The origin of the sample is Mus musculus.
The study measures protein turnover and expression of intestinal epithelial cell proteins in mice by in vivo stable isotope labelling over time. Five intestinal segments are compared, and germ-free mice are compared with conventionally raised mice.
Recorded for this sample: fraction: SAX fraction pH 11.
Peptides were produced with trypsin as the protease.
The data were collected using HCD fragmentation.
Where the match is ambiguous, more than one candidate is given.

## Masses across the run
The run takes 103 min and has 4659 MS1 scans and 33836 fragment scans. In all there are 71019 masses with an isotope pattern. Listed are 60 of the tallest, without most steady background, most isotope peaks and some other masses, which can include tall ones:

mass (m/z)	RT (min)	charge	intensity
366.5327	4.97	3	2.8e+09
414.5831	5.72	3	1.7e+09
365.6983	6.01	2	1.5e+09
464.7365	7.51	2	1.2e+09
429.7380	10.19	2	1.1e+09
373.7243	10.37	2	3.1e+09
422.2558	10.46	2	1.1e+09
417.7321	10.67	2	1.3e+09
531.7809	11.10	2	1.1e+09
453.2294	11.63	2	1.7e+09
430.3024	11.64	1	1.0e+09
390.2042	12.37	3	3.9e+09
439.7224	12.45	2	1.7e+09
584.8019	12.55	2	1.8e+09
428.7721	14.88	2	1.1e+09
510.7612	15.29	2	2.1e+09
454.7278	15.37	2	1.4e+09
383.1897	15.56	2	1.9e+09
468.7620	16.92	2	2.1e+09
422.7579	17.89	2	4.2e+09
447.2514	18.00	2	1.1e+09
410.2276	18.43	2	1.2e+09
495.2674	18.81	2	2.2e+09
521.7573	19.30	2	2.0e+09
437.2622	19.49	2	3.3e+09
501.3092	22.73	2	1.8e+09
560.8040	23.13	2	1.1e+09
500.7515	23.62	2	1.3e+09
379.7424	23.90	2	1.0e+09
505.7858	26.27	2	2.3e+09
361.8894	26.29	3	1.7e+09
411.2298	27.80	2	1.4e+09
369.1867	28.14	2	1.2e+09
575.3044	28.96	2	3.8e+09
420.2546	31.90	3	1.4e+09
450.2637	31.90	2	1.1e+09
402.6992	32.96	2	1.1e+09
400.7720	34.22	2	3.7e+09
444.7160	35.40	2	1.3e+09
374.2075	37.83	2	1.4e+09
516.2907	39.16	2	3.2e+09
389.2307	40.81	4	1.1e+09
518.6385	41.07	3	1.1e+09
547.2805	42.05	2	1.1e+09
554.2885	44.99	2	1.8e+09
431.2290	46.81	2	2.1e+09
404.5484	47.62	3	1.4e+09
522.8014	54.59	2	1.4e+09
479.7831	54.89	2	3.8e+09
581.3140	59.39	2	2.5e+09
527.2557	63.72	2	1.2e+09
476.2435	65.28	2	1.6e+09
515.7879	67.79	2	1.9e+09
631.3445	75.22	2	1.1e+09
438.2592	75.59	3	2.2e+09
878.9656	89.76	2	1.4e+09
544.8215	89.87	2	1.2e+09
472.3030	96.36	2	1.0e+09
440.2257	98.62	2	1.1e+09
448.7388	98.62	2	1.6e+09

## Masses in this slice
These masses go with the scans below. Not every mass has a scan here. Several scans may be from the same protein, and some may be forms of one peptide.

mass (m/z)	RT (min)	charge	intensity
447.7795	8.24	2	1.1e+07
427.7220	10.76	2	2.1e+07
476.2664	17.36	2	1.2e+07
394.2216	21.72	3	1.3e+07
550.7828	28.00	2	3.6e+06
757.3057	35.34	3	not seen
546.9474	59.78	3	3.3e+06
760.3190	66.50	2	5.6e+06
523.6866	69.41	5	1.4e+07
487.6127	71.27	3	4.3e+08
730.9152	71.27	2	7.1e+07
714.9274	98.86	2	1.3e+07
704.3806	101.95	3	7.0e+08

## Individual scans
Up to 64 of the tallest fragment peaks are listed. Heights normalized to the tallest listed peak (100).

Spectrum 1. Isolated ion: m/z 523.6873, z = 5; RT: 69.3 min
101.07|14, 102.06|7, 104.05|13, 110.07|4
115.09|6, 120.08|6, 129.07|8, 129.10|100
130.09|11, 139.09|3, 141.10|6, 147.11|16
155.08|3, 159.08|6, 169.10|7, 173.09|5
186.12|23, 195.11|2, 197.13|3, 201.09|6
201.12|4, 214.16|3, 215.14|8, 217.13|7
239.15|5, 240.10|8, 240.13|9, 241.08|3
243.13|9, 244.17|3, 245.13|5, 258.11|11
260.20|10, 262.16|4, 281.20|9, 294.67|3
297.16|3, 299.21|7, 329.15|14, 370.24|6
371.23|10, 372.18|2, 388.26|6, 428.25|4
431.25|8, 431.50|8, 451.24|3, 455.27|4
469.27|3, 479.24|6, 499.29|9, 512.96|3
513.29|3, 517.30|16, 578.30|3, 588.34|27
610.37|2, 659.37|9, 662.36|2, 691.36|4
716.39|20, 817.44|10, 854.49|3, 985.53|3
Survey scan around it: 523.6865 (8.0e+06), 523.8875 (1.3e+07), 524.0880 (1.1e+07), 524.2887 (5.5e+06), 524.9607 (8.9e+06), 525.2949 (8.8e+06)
Annotation:
y1 147.11
y2 260.20
y3 388.26
y4 517.30
y5 588.34
y5^2 294.67
y6 659.37
y7 716.39
y8 817.44
b2 186.12
b3 299.21
b4 428.25
y1-H2O 129.10
y1-NH3 130.09
y3-H2O 370.24
y3-NH3 371.23
y4-H2O 499.29
b2-NH3 169.10
b3-H2O 281.20
b3-H2O^2 141.10
int GA 129.07
int TG 159.08
int AE-CO 173.09
int AE 201.09
int LE-CO 215.14
int PF-CO 217.13
int EQ-H2O 240.10
int LE 243.13
int PF 245.13
int EQ 258.11
int AEQ 329.15
int LEE 372.18
int PERVK 610.37
Imm-Q 101.07
Imm-E 102.06
Imm-M 104.05
Imm-F 120.08
Candidates, best first:
#1 GKLEEQKPERVKPFMTGAAEQIK [very strong, 99%]
Protein: Translationally-controlled tumor protein (Tpt1, P63028)

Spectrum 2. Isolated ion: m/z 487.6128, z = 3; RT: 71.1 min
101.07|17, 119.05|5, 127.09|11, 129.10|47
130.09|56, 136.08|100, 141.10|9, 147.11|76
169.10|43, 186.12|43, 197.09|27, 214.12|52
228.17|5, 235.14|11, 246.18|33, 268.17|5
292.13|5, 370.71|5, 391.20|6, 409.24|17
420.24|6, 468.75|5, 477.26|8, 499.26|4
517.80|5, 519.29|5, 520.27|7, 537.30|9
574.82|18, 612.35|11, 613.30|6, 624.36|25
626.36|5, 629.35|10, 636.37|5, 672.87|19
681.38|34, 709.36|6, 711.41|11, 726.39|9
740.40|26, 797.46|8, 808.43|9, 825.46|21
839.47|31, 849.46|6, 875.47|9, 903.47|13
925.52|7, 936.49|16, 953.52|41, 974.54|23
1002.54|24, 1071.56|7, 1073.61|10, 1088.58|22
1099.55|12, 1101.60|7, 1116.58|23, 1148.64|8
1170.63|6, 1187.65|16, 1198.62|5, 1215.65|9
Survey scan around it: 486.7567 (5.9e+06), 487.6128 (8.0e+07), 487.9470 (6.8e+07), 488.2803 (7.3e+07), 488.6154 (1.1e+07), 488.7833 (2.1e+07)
Annotation:
y1 147.11
y2 246.18
y3 409.24
y4 537.30
y5 636.37
y8^2 517.80
y9 1148.64
y9^2 574.82
y10^2 624.36
y11^2 681.38
b2 214.12
b7 825.46
b10 1215.65
y1-H2O 129.10
y1-NH3 130.09
y2-H2O 228.17
y4-H2O 519.29
y4-NH3 520.27
y11-NH3^2 672.87
b2-NH3 197.09
b7-NH3 808.43
b10-NH3 1198.62
a2 186.12
a7 797.46
a10 1187.65
int QY 292.13
int VQY 391.20
int VNER 499.26
Imm-Q 101.07
Imm-Y 136.08
Candidates, best first:
#1 VNVNERLVQYVK [very strong, 99%]
Protein: Amine oxidase [flavin-containing] A (Maoa, Q64133)

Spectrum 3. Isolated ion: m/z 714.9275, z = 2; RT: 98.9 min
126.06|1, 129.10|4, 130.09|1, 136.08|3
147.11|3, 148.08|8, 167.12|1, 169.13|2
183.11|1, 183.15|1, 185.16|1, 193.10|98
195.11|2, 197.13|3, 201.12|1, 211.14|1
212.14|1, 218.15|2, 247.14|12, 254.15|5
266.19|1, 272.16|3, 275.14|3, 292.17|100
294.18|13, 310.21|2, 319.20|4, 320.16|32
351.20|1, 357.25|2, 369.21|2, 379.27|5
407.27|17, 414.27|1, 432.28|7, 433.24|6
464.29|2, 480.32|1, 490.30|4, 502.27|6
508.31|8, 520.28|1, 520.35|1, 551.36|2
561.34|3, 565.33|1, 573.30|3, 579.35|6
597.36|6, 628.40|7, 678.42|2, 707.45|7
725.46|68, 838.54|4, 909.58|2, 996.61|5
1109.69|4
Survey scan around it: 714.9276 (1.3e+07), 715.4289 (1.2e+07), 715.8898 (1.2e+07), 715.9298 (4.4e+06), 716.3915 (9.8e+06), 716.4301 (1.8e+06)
Annotation:
y1 147.11
y2 218.15
y3 319.20
y4 432.28
y6 628.40
y7 725.46
y8 838.54
y9 909.58
y10 996.61
y11 1109.69
b2 320.16
b3 433.24
b4 520.28
y1-H2O 129.10
y1-NH3 130.09
y2-NH3 201.12
y4-H2O 414.27
y7-H2O 707.45
b4-H2O 502.27
b5-H2O 573.30
a1 193.10
a2 292.17
int PP-CO 167.12
int PV-CO 169.13
int IP-CO 183.15
int PP 195.11
int PV 197.13
int IP 211.14
int ISA-H2O 254.15
int ISA 272.16
int PPV 294.18
int PVL 310.21
int SAIP 369.21
int IPPV 407.27
int PPVLT 508.31
int PPVLTA 579.35
Imm-Y 136.08
Candidates, best first:
#1 (cam)-YVISAIPPVLTAK [moderate, 75%]
Protein: Amine oxidase [flavin-containing] A (Maoa, Q64133), if the peptide is right

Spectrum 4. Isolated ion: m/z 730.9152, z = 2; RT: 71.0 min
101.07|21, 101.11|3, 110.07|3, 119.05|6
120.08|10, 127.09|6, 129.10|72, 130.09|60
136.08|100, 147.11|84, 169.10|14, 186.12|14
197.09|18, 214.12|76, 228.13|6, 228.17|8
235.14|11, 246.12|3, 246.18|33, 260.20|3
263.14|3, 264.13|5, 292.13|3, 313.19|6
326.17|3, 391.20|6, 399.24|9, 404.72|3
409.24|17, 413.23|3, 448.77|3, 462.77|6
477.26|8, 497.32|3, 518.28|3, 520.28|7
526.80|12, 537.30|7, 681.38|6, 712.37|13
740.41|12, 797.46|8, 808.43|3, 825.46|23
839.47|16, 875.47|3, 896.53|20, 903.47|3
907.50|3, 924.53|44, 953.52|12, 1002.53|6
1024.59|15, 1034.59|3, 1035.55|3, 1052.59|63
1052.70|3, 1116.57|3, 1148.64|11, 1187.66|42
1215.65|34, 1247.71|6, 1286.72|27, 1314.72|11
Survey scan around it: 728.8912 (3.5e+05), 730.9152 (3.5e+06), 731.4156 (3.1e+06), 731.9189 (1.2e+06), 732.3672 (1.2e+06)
The same neutral mass as scan 2, at another charge and at about the same time. The peaks in common include that scan's b7, b10, y1, y2, y3, y4, y9 and y11^2.
Annotation:
y1 147.11
y2 246.18
y3 409.24
y4 537.30
y8 1034.59
y9 1148.64
y10 1247.71
y11^2 681.38
b2 214.12
b3 313.19
b6 712.37
b7 825.46
b7^2 413.23
b8 924.53
b8^2 462.77
b9 1052.59
b9^2 526.80
b10 1215.65
b11 1314.72
y1-H2O 129.10
y1-NH3 130.09
y2-H2O 228.17
y4-NH3 520.28
b2-NH3 197.09
b7-NH3 808.43
b7-NH3^2 404.72
b8-NH3 907.50
b9-NH3 1035.55
b9-NH3^2 518.28
a2 186.12
a7 797.46
a8 896.53
a9 1024.59
a10 1187.66
a11 1286.72
int VQ 228.13
int YV-CO 235.14
int YV 263.14
int QY-CO 264.13
int QY 292.13
int VQY 391.20
int ERL 399.24
int RLVQ 497.32
Imm-Q 101.07
Imm-K 101.11
Imm-Y 136.08
Candidates, best first:
#1 VNVNERLVQYVK [very strong, 98%]
Protein: Amine oxidase [flavin-containing] A (Maoa, Q64133)

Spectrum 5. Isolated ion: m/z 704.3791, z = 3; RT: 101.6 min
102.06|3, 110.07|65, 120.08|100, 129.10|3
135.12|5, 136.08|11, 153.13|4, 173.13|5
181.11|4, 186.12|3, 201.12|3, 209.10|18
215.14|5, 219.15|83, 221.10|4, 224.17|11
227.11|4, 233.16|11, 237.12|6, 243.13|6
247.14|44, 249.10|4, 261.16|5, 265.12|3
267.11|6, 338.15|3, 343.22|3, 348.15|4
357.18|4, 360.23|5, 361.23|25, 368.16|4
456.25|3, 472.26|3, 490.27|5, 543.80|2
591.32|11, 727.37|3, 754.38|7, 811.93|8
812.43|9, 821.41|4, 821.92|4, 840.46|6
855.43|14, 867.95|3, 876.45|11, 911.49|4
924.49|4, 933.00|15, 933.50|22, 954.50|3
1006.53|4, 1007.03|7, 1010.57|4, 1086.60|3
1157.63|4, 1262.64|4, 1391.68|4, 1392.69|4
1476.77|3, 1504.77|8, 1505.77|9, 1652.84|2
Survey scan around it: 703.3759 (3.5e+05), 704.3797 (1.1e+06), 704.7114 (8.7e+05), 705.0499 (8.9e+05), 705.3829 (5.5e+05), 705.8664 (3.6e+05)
Annotation: none made
Candidates, best first: no reliable match

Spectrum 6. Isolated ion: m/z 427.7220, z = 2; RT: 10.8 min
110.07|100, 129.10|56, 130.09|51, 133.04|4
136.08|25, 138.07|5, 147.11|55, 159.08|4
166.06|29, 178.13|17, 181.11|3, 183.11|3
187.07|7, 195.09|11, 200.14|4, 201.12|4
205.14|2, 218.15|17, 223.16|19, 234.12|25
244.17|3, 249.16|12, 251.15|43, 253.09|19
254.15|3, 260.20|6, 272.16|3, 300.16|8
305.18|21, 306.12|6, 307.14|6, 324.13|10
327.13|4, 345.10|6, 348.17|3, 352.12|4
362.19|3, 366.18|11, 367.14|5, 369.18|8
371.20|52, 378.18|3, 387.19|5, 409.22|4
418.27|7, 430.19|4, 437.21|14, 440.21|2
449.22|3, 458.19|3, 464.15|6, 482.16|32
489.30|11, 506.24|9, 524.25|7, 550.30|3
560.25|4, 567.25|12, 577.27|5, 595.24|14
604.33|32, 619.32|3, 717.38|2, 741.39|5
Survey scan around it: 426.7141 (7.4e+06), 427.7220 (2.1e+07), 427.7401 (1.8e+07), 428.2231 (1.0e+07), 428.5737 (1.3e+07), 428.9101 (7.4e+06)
Annotation:
y1 147.11
y2 260.20
y7 717.38
b2 195.09
b4 367.14
b5 482.16
b6 595.24
y1-H2O 129.10
y1-NH3 130.09
b5-H2O 464.15
a6 567.25
int GGDD 345.10
Imm-H 110.07
Candidates, best first:
#1 HGGDDIIK [very strong, 99%]
Protein: Cytochrome P450, family 4, subfamily f, polypeptide 40 (Cyp4f40, G3UW81)
Likely also present: LHDALSAK, 2+, precursor 427.74. Ions: y2 218.15, b2 251.15, y3 305.18, b3 366.18, y4 418.27, b4 437.21, y5 489.30, b5 550.30, y6 604.33, y7 741.39

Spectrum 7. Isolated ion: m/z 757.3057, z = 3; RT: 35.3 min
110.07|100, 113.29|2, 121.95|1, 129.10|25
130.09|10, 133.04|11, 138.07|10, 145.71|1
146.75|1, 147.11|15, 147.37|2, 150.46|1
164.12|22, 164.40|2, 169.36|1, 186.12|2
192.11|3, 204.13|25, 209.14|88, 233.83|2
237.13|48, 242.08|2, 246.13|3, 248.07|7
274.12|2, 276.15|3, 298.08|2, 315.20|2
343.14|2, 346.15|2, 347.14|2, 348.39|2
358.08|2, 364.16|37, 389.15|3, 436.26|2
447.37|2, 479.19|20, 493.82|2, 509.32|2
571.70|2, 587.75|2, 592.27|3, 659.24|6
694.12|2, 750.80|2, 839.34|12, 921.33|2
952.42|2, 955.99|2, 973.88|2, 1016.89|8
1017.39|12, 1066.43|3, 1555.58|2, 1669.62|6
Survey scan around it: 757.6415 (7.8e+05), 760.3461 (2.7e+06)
Annotation:
y1 147.11
y2 204.13
y3 364.16
y4 479.19
y5 592.27
y7 839.34
y8 952.42
y16^2 1016.89
y17^2 1066.43
b2 237.13
b10^2 659.24
y1-H2O 129.10
y1-NH3 130.09
y2-H2O 186.12
y3-H2O 346.15
y3-NH3 347.14
a2 209.14
int C(cam)L-CO 246.13
int SC(cam) 248.07
int C(cam)L 274.12
int C(cam)ID 389.15
Imm-H 110.07
Imm-C(cam) 133.04
y16^2+i 1017.39
Candidates, best first:
#1 HVSNC(cam)RNC(cam)EC(cam)LSC(cam)IDC(cam)GK as its M+1 isotope [very strong, 99%]
Protein: Cell growth-regulating nucleolar protein (Lyar, Q08288)

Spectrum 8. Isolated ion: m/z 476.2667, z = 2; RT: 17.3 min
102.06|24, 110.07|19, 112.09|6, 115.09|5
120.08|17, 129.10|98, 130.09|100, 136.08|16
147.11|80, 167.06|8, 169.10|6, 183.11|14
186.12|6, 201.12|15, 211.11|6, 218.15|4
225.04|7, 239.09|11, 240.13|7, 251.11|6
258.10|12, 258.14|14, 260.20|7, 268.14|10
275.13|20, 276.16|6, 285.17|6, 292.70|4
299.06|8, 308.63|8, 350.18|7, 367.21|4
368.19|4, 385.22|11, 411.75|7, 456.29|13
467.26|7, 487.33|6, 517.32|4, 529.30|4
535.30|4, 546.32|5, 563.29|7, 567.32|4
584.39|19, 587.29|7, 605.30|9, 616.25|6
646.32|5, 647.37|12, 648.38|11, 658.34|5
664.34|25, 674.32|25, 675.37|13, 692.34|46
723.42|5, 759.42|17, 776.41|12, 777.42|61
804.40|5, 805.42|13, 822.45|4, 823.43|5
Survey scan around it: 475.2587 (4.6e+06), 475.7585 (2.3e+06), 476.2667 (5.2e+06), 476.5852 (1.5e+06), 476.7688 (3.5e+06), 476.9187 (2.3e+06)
Annotation:
y1 147.11
y2 260.20
y5 567.32
y6 723.42
y7^2 411.75
b3 385.22
b5 605.30
b6 692.34
b7 805.42
y1-H2O 129.10
y1-NH3 130.09
b2-H2O 211.11
b3-H2O 367.21
b3-NH3 368.19
b5-H2O 587.29
b6-H2O 674.32
a1 102.06
a2 201.12
a6 664.34
a7 777.42
precursor-H2O^2 467.26
int GSL-H2O 240.13
int GSL 258.14
Imm-R-NH3 112.09
Imm-Y 136.08
Candidates, best first:
#1 EVRYGSLK [very strong, 99%]
Protein: Receptor expression-enhancing protein 3 (Reep3, Q99KK1)

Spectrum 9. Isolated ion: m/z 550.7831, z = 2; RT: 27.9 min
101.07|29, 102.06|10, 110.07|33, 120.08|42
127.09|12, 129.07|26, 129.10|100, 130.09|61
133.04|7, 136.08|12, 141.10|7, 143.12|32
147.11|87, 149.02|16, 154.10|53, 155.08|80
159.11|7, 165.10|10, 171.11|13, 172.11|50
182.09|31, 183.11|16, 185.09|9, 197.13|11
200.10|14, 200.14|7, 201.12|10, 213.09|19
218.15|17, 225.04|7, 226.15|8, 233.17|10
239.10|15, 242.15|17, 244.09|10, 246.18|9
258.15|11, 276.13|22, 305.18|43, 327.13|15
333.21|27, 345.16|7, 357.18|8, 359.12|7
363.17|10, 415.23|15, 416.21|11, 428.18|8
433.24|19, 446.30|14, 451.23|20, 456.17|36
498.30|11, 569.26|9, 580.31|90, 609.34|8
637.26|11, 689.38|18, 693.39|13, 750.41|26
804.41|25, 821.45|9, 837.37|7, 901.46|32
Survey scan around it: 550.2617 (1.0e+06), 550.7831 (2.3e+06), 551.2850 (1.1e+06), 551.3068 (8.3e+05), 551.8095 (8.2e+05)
Annotation:
y1 147.11
y2 246.18
y3 333.21
y4 446.30
y6 689.38
y7 804.41
y8 901.46
y8^2 451.23
b2 200.10
y1-H2O 129.10
y1-NH3 130.09
b2-H2O 182.09
b6-H2O 637.26
b8-H2O 837.37
a1 101.07
a2 172.11
int PDN 327.13
int NEI 357.18
int DNE 359.12
int PDNE 456.17
int PDNEI 569.26
Imm-E 102.06
Candidates, best first:
#1 QAPDNEISVK [very strong, 99%]
Protein: Cell growth-regulating nucleolar protein (Lyar, Q08288)

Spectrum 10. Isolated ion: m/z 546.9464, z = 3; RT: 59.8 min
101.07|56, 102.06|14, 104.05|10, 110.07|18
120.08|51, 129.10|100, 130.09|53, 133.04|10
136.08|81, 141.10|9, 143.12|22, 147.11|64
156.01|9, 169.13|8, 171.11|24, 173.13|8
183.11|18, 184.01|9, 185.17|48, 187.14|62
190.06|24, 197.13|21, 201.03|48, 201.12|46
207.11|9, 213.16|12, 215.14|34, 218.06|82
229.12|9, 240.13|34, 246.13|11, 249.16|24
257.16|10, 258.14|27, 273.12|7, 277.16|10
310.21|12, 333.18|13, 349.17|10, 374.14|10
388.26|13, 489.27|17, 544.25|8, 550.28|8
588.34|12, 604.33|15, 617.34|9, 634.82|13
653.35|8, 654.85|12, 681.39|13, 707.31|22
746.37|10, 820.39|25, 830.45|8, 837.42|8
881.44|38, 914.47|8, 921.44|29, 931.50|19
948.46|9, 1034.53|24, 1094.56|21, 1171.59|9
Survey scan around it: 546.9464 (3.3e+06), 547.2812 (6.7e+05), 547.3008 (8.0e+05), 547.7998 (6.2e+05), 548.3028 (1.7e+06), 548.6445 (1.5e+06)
Annotation:
y1 147.11
y3 388.26
y8 830.45
y9 931.50
y10 1094.56
y11^2 604.33
y12^2 654.85
b2 218.06
y1-H2O 129.10
y1-NH3 130.09
y2-H2O 257.16
y2-NH3 258.14
y9-NH3 914.47
a2 190.06
Imm-Q 101.07
Imm-C(cam) 133.04
Imm-Y 136.08
Candidates, best first:
#1 GC(cam)LTLYTGRGGDLQK [very strong, 99%]
Protein: SOSS complex subunit B1 (Nabp2, Q8R2Y9)

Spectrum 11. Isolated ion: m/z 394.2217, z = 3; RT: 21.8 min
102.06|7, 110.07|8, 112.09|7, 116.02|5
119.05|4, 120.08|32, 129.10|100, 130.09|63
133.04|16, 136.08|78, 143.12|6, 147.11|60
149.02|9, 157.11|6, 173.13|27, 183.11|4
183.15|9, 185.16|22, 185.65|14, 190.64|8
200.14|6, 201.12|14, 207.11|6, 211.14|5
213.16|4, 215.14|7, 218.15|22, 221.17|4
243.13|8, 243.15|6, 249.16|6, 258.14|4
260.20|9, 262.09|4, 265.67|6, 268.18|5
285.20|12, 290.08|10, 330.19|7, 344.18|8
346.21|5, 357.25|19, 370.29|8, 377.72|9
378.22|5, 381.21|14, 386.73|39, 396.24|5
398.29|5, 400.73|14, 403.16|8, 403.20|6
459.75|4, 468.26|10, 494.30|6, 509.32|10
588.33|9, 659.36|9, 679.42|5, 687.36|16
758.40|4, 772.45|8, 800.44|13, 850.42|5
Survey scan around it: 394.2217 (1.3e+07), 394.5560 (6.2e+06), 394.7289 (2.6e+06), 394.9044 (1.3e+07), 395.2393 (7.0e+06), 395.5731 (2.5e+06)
Annotation:
y1 147.11
y2 218.15
y3 381.21
y4 494.30
b2 285.20
b3 398.29
b5 687.36
b5^2 344.18
b6 800.44
b6^2 400.73
y1-H2O 129.10
y1-NH3 130.09
y2-H2O 200.14
y2-NH3 201.12
b2-NH3 268.18
b3-H2O^2 190.64
a3 370.29
a5 659.36
a6 772.45
int IC(cam)E 403.16
Imm-E 102.06
Imm-R-NH3 112.09
Imm-C(cam) 133.04
Imm-Y 136.08
Candidates, best first:
#1 RKIC(cam)ELYAK [moderate, 65%]
#2 RKLC(cam)ELYAK [very weak, 35%]
The sequence fits with Ile and with Leu.
Protein: Amine oxidase [flavin-containing] A (Maoa, Q64133) (or a close relative)

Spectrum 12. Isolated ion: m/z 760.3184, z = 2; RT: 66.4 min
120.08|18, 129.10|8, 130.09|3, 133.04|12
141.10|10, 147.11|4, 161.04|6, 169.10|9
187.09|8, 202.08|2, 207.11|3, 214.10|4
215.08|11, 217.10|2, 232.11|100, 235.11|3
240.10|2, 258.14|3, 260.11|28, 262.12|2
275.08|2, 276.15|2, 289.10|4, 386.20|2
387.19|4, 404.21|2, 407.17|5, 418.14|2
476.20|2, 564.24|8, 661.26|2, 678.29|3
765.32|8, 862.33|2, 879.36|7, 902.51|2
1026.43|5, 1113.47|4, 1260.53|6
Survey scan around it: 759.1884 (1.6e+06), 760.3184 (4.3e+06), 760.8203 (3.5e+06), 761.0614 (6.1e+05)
Annotation:
y1 147.11
y2 276.15
y3 404.21
y4 564.24
y5 678.29
y6 765.32
y7 879.36
y8 1026.43
y9 1113.47
y10 1260.53
b2 260.11
b3 407.17
y1-H2O 129.10
y1-NH3 130.09
y2-H2O 258.14
y3-H2O 386.20
y3-NH3 387.19
y5-NH3 661.26
y7-NH3 862.33
b4-H2O 476.20
a1 133.04
a2 232.11
int NS 202.08
int FS-CO 207.11
int FS-H2O 217.10
int FS 235.11
int FN 262.12
int NC(cam) 275.08
int C(cam)Q 289.10
int C(cam)QE 418.14
Imm-F 120.08
Candidates, best first:
#1 C(cam)VFSFNSNC(cam)QEK [very strong, 99%]
Protein: Cytochrome P450, family 4, subfamily f, polypeptide 40 (Cyp4f40, G3UW81)

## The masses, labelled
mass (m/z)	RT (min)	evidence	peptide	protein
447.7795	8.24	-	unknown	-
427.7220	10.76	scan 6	HGGDDIIK	Cyp4f40
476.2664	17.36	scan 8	EVRYGSLK	Reep3
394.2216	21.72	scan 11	RKIC(cam)ELYAK (I or L uncertain)	Maoa (or a close relative)
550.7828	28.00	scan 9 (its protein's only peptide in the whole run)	QAPDNEISVK	Lyar (rests on one peptide)
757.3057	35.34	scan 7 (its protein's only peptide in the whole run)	HVSNC(cam)RNC(cam)EC(cam)LSC(cam)IDC(cam)GK as its M+1 isotope	Lyar (rests on one peptide)
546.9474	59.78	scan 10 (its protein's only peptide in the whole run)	GC(cam)LTLYTGRGGDLQK	Nabp2 (rests on one peptide)
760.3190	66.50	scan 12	C(cam)VFSFNSNC(cam)QEK	Cyp4f40
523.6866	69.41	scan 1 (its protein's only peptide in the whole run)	GKLEEQKPERVKPFMTGAAEQIK	Tpt1 (rests on one peptide)
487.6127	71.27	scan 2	VNVNERLVQYVK	Maoa
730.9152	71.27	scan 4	VNVNERLVQYVK	Maoa
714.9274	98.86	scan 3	(cam)-YVISAIPPVLTAK (uncertain)	Maoa, if the peptide is right
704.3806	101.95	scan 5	unknown	-

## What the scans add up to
- Scans 2, 4 and 11: 2 peptides of Amine oxidase [flavin-containing] A (Maoa, Q64133). These scans cover residues 91-102 and 371-379 of its 526 residues. 1 of the peptides could also come from a close relative. Scan 3 may belong here too.
- Scans 6 and 12: 2 peptides of Cytochrome P450, family 4, subfamily f, polypeptide 40 (Cyp4f40, G3UW81). These scans cover residues 206-217 and 281-288 of its 524 residues.
- Scans 7 and 9: 2 peptides of Cell growth-regulating nucleolar protein (Lyar, Q08288). These scans cover residues 21-38 and 330-339 of its 388 residues.